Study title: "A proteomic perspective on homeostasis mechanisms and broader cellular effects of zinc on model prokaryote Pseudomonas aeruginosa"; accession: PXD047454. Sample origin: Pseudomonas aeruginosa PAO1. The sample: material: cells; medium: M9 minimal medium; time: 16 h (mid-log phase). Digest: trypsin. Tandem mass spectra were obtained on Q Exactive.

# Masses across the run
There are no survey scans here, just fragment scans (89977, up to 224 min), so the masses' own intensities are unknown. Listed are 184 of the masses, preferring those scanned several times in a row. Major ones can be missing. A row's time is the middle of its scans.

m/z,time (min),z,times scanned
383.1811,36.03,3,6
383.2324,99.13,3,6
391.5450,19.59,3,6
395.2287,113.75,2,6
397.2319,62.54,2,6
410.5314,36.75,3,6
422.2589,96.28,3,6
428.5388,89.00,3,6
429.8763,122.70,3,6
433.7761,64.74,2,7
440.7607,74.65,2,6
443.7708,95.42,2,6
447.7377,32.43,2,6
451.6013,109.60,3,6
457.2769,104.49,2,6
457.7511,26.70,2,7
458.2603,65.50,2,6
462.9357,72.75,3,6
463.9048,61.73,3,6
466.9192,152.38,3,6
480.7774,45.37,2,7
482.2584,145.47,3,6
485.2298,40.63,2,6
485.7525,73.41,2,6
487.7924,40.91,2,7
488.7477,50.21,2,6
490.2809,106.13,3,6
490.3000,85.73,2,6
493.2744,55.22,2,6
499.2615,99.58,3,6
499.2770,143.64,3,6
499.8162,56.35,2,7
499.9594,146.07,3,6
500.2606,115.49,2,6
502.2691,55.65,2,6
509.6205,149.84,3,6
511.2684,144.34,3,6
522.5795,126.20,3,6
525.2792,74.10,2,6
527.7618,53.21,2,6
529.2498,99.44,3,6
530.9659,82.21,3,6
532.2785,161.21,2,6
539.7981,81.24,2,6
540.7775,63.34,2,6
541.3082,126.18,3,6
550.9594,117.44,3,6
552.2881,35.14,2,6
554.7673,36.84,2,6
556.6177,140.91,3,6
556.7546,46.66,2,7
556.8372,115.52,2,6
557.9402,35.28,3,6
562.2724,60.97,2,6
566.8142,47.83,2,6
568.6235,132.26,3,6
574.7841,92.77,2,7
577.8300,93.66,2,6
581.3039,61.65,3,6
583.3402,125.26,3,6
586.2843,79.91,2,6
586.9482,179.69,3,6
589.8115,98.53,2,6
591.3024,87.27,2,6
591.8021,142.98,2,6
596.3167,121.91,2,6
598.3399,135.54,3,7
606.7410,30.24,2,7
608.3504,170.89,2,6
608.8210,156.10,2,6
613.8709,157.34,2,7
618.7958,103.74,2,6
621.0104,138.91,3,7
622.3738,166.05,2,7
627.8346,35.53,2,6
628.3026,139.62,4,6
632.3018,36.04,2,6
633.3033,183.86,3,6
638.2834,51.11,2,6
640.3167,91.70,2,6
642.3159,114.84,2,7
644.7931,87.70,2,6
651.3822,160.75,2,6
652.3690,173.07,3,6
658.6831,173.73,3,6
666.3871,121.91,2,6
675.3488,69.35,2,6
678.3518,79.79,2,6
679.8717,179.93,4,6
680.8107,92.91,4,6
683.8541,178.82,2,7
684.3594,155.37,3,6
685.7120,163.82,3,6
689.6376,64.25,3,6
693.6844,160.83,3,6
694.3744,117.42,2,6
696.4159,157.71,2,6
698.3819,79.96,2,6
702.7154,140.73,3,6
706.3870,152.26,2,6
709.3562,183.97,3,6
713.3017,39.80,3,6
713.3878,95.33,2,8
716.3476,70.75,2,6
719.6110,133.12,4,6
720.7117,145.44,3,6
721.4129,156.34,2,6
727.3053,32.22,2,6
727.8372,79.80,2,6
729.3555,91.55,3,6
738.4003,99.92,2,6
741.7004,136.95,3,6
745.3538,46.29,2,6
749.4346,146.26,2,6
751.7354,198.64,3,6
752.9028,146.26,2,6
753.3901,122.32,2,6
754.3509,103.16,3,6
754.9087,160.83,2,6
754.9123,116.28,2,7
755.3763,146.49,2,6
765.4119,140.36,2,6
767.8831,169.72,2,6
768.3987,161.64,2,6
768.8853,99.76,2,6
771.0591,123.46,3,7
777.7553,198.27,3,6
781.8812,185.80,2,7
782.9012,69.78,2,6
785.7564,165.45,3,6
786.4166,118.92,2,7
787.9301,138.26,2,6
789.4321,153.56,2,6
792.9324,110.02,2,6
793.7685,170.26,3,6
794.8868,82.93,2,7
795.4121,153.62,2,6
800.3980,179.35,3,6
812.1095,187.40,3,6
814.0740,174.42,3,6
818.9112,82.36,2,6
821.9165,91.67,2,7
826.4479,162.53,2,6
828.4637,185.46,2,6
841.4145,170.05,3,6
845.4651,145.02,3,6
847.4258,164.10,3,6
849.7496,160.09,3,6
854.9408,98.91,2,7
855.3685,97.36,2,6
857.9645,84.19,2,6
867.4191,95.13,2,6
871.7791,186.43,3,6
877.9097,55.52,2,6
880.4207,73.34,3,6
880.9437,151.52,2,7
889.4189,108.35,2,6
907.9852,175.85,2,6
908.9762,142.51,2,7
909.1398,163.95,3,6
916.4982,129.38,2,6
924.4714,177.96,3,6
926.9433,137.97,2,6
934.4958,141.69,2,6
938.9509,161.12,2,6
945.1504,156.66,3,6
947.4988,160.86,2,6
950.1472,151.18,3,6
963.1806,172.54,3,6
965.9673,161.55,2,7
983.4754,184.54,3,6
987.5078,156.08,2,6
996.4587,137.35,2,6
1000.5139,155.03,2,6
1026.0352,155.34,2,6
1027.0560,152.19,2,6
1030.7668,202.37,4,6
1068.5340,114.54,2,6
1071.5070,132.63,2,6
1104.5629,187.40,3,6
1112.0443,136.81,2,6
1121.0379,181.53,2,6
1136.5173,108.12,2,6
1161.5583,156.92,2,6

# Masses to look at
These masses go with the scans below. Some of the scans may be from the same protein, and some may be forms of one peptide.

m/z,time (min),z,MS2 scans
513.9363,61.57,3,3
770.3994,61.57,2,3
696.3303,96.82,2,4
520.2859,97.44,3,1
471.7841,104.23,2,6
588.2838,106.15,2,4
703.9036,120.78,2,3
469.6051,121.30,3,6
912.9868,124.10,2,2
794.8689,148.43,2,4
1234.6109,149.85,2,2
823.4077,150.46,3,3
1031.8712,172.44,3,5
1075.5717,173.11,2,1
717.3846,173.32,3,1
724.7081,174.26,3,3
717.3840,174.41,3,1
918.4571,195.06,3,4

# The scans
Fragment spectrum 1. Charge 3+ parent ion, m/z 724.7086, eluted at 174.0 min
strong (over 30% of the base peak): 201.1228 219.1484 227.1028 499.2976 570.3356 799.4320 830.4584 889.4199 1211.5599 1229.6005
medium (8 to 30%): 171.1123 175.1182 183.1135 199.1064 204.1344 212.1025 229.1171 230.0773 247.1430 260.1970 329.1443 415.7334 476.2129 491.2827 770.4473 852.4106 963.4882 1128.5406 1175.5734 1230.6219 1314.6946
Candidate: unidentified

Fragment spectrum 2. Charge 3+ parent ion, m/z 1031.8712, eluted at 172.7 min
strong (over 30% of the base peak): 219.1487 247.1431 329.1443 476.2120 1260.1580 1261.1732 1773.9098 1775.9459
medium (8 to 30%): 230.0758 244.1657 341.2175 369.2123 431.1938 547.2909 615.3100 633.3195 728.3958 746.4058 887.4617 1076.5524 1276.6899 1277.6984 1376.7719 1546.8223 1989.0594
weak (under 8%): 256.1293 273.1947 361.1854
Candidate: FVNDVPTGIYTIPEISSIGKNESELTAAK - 0.60; or something else - 0.40
Source protein: Soluble pyridine nucleotide transhydrogenase (sthA, P57112), if the peptide is right
Peak assignments:
* 219.1487 = a2
* 230.0758 = internal-ND
* 247.1431 = b2
* 256.1293 = internal-PTG
* 329.1443 = internal-VND
* 361.1854 = b3
* 369.2123 = internal-PTGI
* 476.2120 = b4
* 633.3195 = internal-PTGIYT
* 887.4617 = y17++
* 1260.1580 = y24++
* 1773.9098 = y17

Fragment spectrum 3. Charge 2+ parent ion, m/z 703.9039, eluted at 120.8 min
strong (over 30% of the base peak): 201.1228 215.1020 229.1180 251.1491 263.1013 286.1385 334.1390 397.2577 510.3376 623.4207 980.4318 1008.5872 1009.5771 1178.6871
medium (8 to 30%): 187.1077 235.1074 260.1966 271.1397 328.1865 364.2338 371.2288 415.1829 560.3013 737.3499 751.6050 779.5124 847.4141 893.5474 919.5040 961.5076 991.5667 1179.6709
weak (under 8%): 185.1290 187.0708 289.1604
Candidate: VEGLDNGVILHLK - 0.99
Source protein: Soluble pyridine nucleotide transhydrogenase (sthA, P57112)
Peak assignments:
* 187.0708 = internal-EG
* 201.1228 = a2
* 229.1180 = b2
* 251.1491 = internal-LH
* 260.1966 = y2
* 271.1397 = internal-NGV
* 286.1385 = b3
* 364.2338 = internal-ILH
* 397.2577 = y3
* 415.1829 = internal-EGLD
* 510.3376 = y4
* 623.4207 = y5
* 779.5124 = y7
* 893.5474 = y8
* 991.5667 = y9-NH3
* 1008.5872 = y9
* 1178.6871 = y11

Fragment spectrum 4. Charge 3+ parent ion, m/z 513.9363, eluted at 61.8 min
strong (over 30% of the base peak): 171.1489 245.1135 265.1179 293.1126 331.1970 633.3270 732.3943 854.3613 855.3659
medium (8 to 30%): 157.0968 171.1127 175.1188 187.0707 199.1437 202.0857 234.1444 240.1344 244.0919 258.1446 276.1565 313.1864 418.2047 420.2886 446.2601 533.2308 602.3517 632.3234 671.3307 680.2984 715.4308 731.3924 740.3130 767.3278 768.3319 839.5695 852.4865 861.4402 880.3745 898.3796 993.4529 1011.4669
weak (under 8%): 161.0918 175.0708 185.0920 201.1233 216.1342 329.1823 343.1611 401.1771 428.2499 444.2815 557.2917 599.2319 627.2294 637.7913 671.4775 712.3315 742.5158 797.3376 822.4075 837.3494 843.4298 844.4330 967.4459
Candidate: VVGGNC[+57.0215]THLGTIPSK - 0.99
Source protein: Soluble pyridine nucleotide transhydrogenase (sthA, P57112)
Peak assignments:
* 157.0968 = y3-H2O++
* 171.1489 = a2
* 199.1437 = b2
* 216.1342 = y2-H2O
* 234.1444 = y2
* 313.1864 = b4
* 331.1970 = y3
* 444.2815 = y4
* 557.2917 = y10++
* 602.3517 = y6
* 671.3307 = y13++
* 715.4308 = y7
* 852.4865 = y8
Further peaks fit a co-eluting peptide: GLSSFDQDR (2+, m/z 512.74): b2 171.1127, y1 175.1188, b3 258.1446, y3 418.2047, y4 533.2308, y5 680.2984, y6 767.3278, y7 854.3613, y8 967.4459

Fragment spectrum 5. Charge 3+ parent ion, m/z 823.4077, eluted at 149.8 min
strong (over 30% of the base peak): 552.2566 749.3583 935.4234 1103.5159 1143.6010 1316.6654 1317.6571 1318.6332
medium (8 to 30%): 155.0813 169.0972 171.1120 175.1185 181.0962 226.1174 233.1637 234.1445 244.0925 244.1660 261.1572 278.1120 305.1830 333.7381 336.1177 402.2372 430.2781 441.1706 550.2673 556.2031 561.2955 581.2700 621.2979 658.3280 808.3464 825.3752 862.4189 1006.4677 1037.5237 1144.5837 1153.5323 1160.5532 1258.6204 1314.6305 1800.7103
Candidate: AVYNYDVVILGTGPAGEGAAMNASK - 0.99
Source protein: Soluble pyridine nucleotide transhydrogenase (sthA, P57112)
Peak assignments:
* 155.0813 = internal-GP
* 169.0972 = internal-PA
* 171.1120 = b2
* 226.1174 = internal-GPA
* 234.1445 = y2
* 244.0925 = internal-GEG
* 278.1120 = internal-YN
* 305.1830 = y3
* 550.2673 = y5
* 552.2566 = y12++
* 556.2031 = internal-YNYD
* 621.2979 = y6
* 749.3583 = y8
* 808.3464 = b7-NH3
* 825.3752 = b7
* 935.4234 = y10
* 1006.4677 = y11
* 1037.5237 = b9
* 1103.5159 = y12
* 1160.5532 = y13

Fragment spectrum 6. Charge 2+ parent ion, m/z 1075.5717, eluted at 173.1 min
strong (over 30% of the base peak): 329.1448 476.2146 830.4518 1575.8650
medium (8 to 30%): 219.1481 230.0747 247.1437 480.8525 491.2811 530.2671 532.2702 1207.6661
Candidate: FVNDVPTGIYTIPEISSIGK - 0.90
Source protein: Soluble pyridine nucleotide transhydrogenase (sthA, P57112)
Peak assignments:
* 219.1481 = a2
* 247.1437 = b2
* 329.1448 = internal-VND
* 476.2146 = b4
* 491.2811 = y5
* 830.4518 = y8
* 1207.6661 = y11
* 1575.8650 = y15

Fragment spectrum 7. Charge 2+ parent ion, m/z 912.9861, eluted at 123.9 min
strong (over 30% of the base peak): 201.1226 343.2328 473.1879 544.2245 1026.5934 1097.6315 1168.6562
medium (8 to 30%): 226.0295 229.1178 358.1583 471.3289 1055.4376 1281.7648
Candidate: DLEDALAAEQQGIKPVK - 0.99
Source protein: Probable 2-ketogluconate transporter (PA2262, Q9I1L1)
Peak assignments:
* 201.1226 = a2
* 229.1178 = b2
* 343.2328 = y3
* 358.1583 = b3
* 471.3289 = y4
* 473.1879 = b4
* 544.2245 = b5
* 1026.5934 = y9
* 1097.6315 = y10

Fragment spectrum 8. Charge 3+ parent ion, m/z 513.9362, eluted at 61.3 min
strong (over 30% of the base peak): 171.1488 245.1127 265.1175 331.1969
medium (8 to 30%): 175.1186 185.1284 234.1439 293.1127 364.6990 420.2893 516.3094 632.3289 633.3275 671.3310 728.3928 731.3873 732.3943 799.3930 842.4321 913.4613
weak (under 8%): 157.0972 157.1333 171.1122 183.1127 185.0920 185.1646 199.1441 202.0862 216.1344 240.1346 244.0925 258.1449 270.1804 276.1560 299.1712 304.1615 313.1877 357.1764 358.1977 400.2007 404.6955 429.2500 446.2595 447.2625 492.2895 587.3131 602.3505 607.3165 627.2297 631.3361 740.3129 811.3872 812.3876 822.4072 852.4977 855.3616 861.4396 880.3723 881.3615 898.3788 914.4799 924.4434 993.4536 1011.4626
Same precursor as scan 4. The peaks in common include that scan's b2, b4, y2, y3, y6, y8 and y13++.
Candidate: VVGGNC[+57.0215]THLGTIPSK - 0.90
Source protein: Soluble pyridine nucleotide transhydrogenase (sthA, P57112)
Peak assignments:
* 157.0972 = y3-H2O++
* 171.1488 = a2
* 199.1441 = b2
* 216.1344 = y2-H2O
* 234.1439 = y2
* 313.1877 = b4
* 331.1969 = y3
* 602.3505 = y6
* 671.3310 = y13++
* 852.4977 = y8

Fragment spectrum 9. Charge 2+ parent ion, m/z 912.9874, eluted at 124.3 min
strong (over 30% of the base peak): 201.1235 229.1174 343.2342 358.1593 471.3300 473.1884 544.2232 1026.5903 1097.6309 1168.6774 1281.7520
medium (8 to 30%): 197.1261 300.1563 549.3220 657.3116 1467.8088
The same precursor as scan 7 and at about the same time. The peaks in common include scan 7's b2, b3, b4, b5, y3, y4, y9 and y10.
Candidate: DLEDALAAEQQGIKPVK - 0.99
Source protein: Probable 2-ketogluconate transporter (PA2262, Q9I1L1)
Peak assignments:
* 201.1235 = a2
* 229.1174 = b2
* 300.1563 = internal-DAL
* 343.2342 = y3
* 358.1593 = b3
* 471.3300 = y4
* 473.1884 = b4
* 544.2232 = b5
* 549.3220 = y10++
* 657.3116 = b6
* 1026.5903 = y9
* 1097.6309 = y10
* 1168.6774 = y11
* 1281.7520 = y12
* 1467.8088 = y14

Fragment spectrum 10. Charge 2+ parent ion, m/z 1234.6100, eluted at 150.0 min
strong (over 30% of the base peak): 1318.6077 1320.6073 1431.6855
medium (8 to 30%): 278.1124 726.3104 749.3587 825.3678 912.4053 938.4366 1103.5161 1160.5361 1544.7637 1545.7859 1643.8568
Same neutral mass as scan 5, at another charge and at about the same time. Recurring here: that scan's b7, y8, y12 and y13.
Candidate: AVYNYDVVILGTGPAGEGAAMNASK - 0.90
Source protein: Soluble pyridine nucleotide transhydrogenase (sthA, P57112)
Peak assignments:
* 278.1124 = internal-YN
* 726.3104 = b6
* 749.3587 = y8
* 825.3678 = b7
* 1103.5161 = y12
* 1160.5361 = y13
* 1318.6077 = y15
* 1431.6855 = y16
* 1544.7637 = y17
* 1643.8568 = y18

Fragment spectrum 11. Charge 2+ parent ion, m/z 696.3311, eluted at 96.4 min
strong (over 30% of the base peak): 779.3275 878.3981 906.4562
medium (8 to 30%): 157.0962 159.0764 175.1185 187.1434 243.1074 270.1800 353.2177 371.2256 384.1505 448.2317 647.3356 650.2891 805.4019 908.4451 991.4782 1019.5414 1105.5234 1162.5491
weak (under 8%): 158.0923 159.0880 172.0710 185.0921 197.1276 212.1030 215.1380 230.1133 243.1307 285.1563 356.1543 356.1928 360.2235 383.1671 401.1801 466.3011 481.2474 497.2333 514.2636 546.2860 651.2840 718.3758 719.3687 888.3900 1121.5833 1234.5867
Candidate: SAAGNIVESDSWR - 0.99
Source protein: Soluble pyridine nucleotide transhydrogenase (sthA, P57112)
Peak assignments:
* 158.0923 = y1-NH3
* 159.0764 = b2
* 172.0710 = internal-GN
* 175.1185 = y1
* 212.1030 = b3-H2O
* 230.1133 = b3
* 243.1074 = internal-AGN
* 285.1563 = internal-GNI
* 356.1928 = internal-AGNI
* 383.1671 = b5-H2O
* 384.1505 = b5-NH3
* 401.1801 = b5
* 448.2317 = y3
* 497.2333 = b6-NH3
* 514.2636 = b6
* 650.2891 = y5
* 779.3275 = y6
* 878.3981 = y7
* 991.4782 = y8
* 1105.5234 = y9
* 1162.5491 = y10
Further peaks fit a co-eluting peptide: GVLTITSATGENVK (2+, m/z 695.38): b2 157.0962, b3 270.1800, y3 360.2235, b4 371.2256, y5 546.2860, y6 647.3356, y7 718.3758, y8 805.4019, y9 906.4562, y10 1019.5414

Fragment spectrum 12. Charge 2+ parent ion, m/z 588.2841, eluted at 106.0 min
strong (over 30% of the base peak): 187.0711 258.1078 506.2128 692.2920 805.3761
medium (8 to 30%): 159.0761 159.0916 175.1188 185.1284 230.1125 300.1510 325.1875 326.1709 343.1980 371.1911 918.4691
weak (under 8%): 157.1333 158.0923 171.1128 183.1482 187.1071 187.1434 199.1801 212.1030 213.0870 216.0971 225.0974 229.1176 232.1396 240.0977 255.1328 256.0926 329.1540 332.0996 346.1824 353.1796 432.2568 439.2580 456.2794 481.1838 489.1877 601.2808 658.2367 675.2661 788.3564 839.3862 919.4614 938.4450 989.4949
Candidate: ADALLWC[+57.0215]NGR - 0.99
Source protein: Soluble pyridine nucleotide transhydrogenase (sthA, P57112)
Peak assignments:
* 157.1333 = internal-AL-CO
* 158.0923 = y1-NH3
* 159.0761 = a2
* 159.0916 = immonium W
* 175.1188 = y1
* 185.1284 = internal-AL
* 187.0711 = b2
* 230.1125 = a3
* 232.1396 = y2
* 240.0977 = b3-H2O
* 258.1078 = b3
* 329.1540 = y3-NH3
* 332.0996 = internal-C[+57.0215]NG
* 343.1980 = a4
* 346.1824 = y3
* 353.1796 = b4-H2O
* 371.1911 = b4
* 489.1877 = y4-NH3
* 506.2128 = y4
* 675.2661 = y5-NH3
* 692.2920 = y5
* 788.3564 = y6-NH3
* 805.3761 = y6
* 989.4949 = y8

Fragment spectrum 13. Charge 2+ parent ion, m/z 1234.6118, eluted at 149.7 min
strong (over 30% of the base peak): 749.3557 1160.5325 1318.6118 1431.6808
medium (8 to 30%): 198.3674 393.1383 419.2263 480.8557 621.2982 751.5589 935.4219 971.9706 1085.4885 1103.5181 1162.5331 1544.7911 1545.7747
The same precursor as scan 10 and at about the same time. Recurring here: scan 10's y8, y12, y13, y15, y16 and y17.
Candidate: AVYNYDVVILGTGPAGEGAAMNASK - 0.90
Source protein: Soluble pyridine nucleotide transhydrogenase (sthA, P57112)
Peak assignments:
* 393.1383 = internal-NYD
* 419.2263 = y4
* 621.2982 = y6
* 749.3557 = y8
* 935.4219 = y10
* 1085.4885 = y12-H2O
* 1103.5181 = y12
* 1160.5325 = y13
* 1318.6118 = y15
* 1431.6808 = y16
* 1544.7911 = y17

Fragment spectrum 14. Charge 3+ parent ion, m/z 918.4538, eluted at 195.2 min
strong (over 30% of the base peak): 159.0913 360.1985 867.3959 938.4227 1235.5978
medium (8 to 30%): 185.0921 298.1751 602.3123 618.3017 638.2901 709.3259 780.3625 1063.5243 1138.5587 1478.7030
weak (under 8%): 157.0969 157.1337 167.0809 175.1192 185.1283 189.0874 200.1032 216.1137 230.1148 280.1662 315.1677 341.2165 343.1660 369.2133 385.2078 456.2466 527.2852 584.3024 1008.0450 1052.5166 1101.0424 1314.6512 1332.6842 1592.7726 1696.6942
Candidate: TSVSNIFAAGDVIGWPSLASAAYDQGR - 0.99
Source protein: Soluble pyridine nucleotide transhydrogenase (sthA, P57112)
Peak assignments:
* 157.0969 = internal-PS-CO
* 157.1337 = internal-LA-CO
* 159.0913 = immonium W
* 167.0809 = internal-PS-H2O
* 175.1192 = y1
* 185.0921 = internal-PS
* 185.1283 = internal-LA
* 189.0874 = b2
* 200.1032 = internal-AAG
* 230.1148 = internal-ASA
* 280.1662 = internal-PSL-H2O
* 298.1751 = internal-PSL
* 315.1677 = internal-SNI
* 360.1985 = y3
* 369.2133 = internal-PSLA
* 385.2078 = internal-GDVI
* 456.2466 = internal-PSLAS
* 527.2852 = internal-PSLASA
* 584.3024 = b6-H2O
* 602.3123 = b6
* 618.3017 = y12++
* 638.2901 = y5
* 709.3259 = y6
* 780.3625 = y7
* 867.3959 = y8
* 938.4227 = y9
* 1138.5587 = y11
* 1235.5978 = y12
* 1332.6842 = b14
* 1478.7030 = y14

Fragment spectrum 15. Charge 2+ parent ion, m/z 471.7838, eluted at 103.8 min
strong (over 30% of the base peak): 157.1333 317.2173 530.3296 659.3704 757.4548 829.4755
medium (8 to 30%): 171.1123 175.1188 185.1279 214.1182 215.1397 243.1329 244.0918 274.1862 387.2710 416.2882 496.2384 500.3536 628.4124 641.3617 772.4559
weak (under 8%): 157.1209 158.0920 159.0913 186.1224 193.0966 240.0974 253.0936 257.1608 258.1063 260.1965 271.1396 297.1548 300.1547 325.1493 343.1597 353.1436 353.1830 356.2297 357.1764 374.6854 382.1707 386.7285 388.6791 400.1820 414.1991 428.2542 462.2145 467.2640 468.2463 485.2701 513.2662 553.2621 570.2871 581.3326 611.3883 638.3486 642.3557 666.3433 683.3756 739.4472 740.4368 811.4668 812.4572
Candidate: LGLENVGIK - 0.99
Source protein: Soluble pyridine nucleotide transhydrogenase (sthA, P57112)
Peak assignments:
* 171.1123 = b2
* 186.1224 = internal-NV-CO
* 214.1182 = internal-NV
* 215.1397 = internal-LE-CO
* 243.1329 = internal-LE
* 244.0918 = internal-EN
* 260.1965 = y2
* 271.1396 = internal-NVG
* 300.1547 = internal-GLE
* 317.2173 = y3
* 325.1493 = internal-ENV-H2O
* 343.1597 = internal-ENV
* 357.1764 = internal-LEN
* 386.7285 = y7++
* 400.1820 = internal-ENVG
* 414.1991 = internal-GLEN
* 416.2882 = y4
* 530.3296 = y5
* 641.3617 = y6-H2O
* 659.3704 = y6
* 666.3433 = b7-NH3
* 683.3756 = b7
* 772.4559 = y7
* 811.4668 = y8-H2O
* 812.4572 = y8-NH3
* 829.4755 = y8

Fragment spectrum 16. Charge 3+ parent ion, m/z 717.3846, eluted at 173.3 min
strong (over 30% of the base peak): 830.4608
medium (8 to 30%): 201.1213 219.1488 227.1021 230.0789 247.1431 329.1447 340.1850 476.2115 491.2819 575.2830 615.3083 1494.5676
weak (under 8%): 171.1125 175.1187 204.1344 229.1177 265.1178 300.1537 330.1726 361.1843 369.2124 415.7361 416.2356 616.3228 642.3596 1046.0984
The same neutral mass as scan 6, in a different charge state and at about the same time. Recurring here: that scan's b2, b4, y5 and y8.
Candidate: FVNDVPTGIYTIPEISSIGK - 0.90
Source protein: Soluble pyridine nucleotide transhydrogenase (sthA, P57112)
Peak assignments:
* 171.1125 = internal-GI
* 201.1213 = internal-IS
* 204.1344 = y2
* 219.1488 = a2
* 227.1021 = internal-PE
* 230.0789 = internal-ND
* 247.1431 = b2
* 265.1178 = internal-YT
* 329.1447 = internal-VND
* 340.1850 = internal-IPE
* 361.1843 = b3
* 369.2124 = internal-PTGI
* 415.7361 = y8++
* 416.2356 = y8++ isotope
* 476.2115 = b4
* 491.2819 = y5
* 575.2830 = b5
* 830.4608 = y8

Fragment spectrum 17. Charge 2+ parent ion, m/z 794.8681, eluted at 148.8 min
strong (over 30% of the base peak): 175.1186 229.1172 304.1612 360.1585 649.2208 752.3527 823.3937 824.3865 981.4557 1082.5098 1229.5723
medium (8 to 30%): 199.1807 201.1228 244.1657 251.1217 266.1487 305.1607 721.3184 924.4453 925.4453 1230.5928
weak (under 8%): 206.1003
Candidate: IDMFTGTASFVDER - 0.99
Source protein: Soluble pyridine nucleotide transhydrogenase (sthA, P57112)
Peak assignments:
* 175.1186 = y1
* 201.1228 = a2
* 229.1172 = b2
* 304.1612 = y2
* 360.1585 = b3
* 752.3527 = y6
* 823.3937 = y7
* 924.4453 = y8
* 981.4557 = y9
* 1082.5098 = y10
* 1229.5723 = y11

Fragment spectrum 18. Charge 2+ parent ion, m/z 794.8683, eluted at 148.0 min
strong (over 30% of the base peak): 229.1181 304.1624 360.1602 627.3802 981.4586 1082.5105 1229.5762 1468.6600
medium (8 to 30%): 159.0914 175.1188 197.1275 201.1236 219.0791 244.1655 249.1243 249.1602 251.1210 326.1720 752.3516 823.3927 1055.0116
Same precursor as scan 17. Shared peaks include scan 17's b3, y1, y2, y6, y7, y9, y10 and y11.
Candidate: IDMFTGTASFVDER - 0.99
Source protein: Soluble pyridine nucleotide transhydrogenase (sthA, P57112)
Peak assignments:
* 175.1188 = y1
* 201.1236 = a2
* 229.1181 = b2
* 249.1243 = internal-FT
* 304.1624 = y2
* 360.1602 = b3
* 752.3516 = y6
* 823.3927 = y7
* 981.4586 = y9
* 1082.5105 = y10
* 1229.5762 = y11

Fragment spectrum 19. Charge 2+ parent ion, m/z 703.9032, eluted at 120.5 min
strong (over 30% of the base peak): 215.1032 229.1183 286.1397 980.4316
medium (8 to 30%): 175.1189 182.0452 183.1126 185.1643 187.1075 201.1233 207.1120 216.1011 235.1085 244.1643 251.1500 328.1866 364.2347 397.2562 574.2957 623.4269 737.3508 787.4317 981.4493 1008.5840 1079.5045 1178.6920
The same precursor as scan 3 and at about the same time. Shared peaks include that scan's b2, b3, y3, y5, y9 and y11.
Candidate: VEGLDNGVILHLK - 0.90
Source protein: Soluble pyridine nucleotide transhydrogenase (sthA, P57112)
Peak assignments:
* 201.1233 = a2
* 229.1183 = b2
* 286.1397 = b3
* 364.2347 = internal-ILH
* 397.2562 = y3
* 623.4269 = y5
* 1008.5840 = y9
* 1178.6920 = y11

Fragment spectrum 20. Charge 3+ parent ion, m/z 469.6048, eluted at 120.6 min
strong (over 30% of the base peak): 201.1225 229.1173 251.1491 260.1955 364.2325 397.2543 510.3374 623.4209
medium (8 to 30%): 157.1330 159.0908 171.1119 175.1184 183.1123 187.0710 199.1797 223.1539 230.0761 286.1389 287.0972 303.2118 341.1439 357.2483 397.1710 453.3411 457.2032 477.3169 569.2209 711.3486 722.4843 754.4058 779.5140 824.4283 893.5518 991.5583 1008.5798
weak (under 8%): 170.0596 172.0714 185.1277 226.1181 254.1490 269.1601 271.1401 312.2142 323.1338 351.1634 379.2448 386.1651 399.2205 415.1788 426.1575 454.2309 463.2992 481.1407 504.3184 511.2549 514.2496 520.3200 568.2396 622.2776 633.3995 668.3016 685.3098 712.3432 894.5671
The same neutral mass as scan 3, at another charge and at about the same time. Recurring here: scan 3's b3, y2, y3, y4, y5, y7, y8 and y9.
Candidate: VEGLDNGVILHLK - 0.99
Source protein: Soluble pyridine nucleotide transhydrogenase (sthA, P57112)
Peak assignments:
* 171.1119 = internal-GL
* 172.0714 = internal-NG
* 187.0710 = internal-EG
* 201.1225 = a2
* 223.1539 = internal-LH-CO
* 229.1173 = b2
* 230.0761 = internal-DN
* 251.1491 = internal-LH
* 260.1955 = y2
* 271.1401 = internal-NGV
* 286.1389 = b3
* 287.0972 = internal-DNG
* 312.2142 = y5++
* 364.2325 = internal-ILH
* 379.2448 = y3-H2O
* 386.1651 = internal-DNGV
* 397.2543 = y3
* 399.2205 = b4
* 415.1788 = internal-EGLD
* 463.2992 = internal-VILH
* 477.3169 = internal-ILHL
* 510.3374 = y4
* 514.2496 = b5
* 623.4209 = y5
* 685.3098 = b7
* 722.4843 = y6
* 779.5140 = y7
* 893.5518 = y8
* 991.5583 = y9-NH3
* 1008.5798 = y9

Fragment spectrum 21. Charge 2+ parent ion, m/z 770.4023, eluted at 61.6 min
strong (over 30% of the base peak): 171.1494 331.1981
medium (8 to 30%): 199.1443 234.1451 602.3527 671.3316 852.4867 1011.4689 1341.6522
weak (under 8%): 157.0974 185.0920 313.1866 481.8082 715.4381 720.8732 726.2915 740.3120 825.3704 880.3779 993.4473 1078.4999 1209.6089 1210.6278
Same neutral mass as scan 4, in a different charge state and at about the same time. Recurring here: that scan's b2, b4, y2, y3, y6, y7, y8 and y13++.
Candidate: VVGGNC[+57.0215]THLGTIPSK - 0.99
Source protein: Soluble pyridine nucleotide transhydrogenase (sthA, P57112)
Peak assignments:
* 157.0974 = internal-VG
* 171.1494 = a2
* 185.0920 = internal-PS
* 199.1443 = b2
* 234.1451 = y2
* 313.1866 = b4
* 331.1981 = y3
* 602.3527 = y6
* 671.3316 = y13++
* 715.4381 = y7
* 720.8732 = y14++
* 825.3704 = b8
* 852.4867 = y8
* 1078.4999 = b11-H2O
* 1209.6089 = b12
* 1341.6522 = y13

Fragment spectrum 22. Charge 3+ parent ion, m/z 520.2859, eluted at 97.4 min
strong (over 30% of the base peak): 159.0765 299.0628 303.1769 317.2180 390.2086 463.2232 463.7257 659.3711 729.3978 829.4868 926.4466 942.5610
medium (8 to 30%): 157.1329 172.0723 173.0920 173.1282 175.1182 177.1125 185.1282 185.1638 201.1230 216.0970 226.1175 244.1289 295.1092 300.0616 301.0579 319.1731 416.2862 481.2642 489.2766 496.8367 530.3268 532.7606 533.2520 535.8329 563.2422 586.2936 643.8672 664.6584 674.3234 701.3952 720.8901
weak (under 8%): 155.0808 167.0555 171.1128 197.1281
Against scan 15, this peptide measures about 616.28 Da heavier. Recurring here: scan 15's y3, y4, y5, y6 and y8.
Candidate: TGNTDKLGLENVGIK - 0.99
Source protein: Soluble pyridine nucleotide transhydrogenase (sthA, P57112)
Peak assignments:
* 159.0765 = b2
* 171.1128 = internal-LG
* 172.0723 = internal-GN
* 216.0970 = internal-NT
* 244.1289 = internal-DK
* 317.2180 = y3
* 416.2862 = y4
* 530.3268 = y5
* 535.8329 = y10++
* 643.8672 = y12++
* 659.3711 = y6
* 720.8901 = y14-NH3++
* 729.3978 = y14++
* 829.4868 = y8
* 942.5610 = y9

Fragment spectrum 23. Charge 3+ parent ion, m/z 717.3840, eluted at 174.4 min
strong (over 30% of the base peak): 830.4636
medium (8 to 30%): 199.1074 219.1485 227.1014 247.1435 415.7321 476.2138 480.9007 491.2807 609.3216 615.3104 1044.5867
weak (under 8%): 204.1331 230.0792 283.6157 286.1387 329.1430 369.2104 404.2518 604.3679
The same neutral mass as scan 6, at another charge. Recurring here: scan 6's b2, b4, y5 and y8.
Candidate: FVNDVPTGIYTIPEISSIGK - 0.90
Source protein: Soluble pyridine nucleotide transhydrogenase (sthA, P57112)
Peak assignments:
* 199.1074 = internal-PT
* 204.1331 = y2
* 219.1485 = a2
* 227.1014 = internal-PE
* 247.1435 = b2
* 329.1430 = internal-VND
* 369.2104 = internal-PTGI
* 404.2518 = y4
* 415.7321 = y8++
* 476.2138 = b4
* 491.2807 = y5
* 604.3679 = y6
* 830.4636 = y8
* 1044.5867 = y10

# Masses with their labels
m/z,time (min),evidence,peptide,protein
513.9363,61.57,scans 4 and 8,VVGGNC[+57.0215]THLGTIPSK,sthA
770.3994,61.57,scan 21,VVGGNC[+57.0215]THLGTIPSK,sthA
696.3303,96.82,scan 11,SAAGNIVESDSWR,sthA
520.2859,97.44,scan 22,TGNTDKLGLENVGIK,sthA
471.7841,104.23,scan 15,LGLENVGIK,sthA
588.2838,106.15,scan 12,ADALLWC[+57.0215]NGR,sthA
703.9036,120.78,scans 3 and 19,VEGLDNGVILHLK,sthA
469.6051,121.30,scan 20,VEGLDNGVILHLK,sthA
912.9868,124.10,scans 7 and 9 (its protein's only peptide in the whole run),DLEDALAAEQQGIKPVK,Probable 2-ketogluconate transporter (Q9I1L1) (rests on one peptide)
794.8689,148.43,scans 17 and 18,IDMFTGTASFVDER,sthA
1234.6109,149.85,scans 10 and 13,AVYNYDVVILGTGPAGEGAAMNASK,sthA
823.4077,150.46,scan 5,AVYNYDVVILGTGPAGEGAAMNASK,sthA
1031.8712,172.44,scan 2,FVNDVPTGIYTIPEISSIGKNESELTAAK (uncertain),"sthA, if the peptide is right"
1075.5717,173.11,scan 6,FVNDVPTGIYTIPEISSIGK,sthA
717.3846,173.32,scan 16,FVNDVPTGIYTIPEISSIGK,sthA
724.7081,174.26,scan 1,not assigned,-
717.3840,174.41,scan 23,FVNDVPTGIYTIPEISSIGK,sthA
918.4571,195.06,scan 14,TSVSNIFAAGDVIGWPSLASAAYDQGR,sthA

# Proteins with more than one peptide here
- Scans 3, 4, 5, 6, 8, 10, 11, 12, 13, 14, 15, 16, 17, 18, 19, 20, 21, 22 and 23: 10 peptides of Soluble pyridine nucleotide transhydrogenase (sthA, P57112). These scans cover residues 2-26, 39-53, 109-122, 242-254, 261-285 and 300-359 of its 464 residues. Scan 2 may belong here too.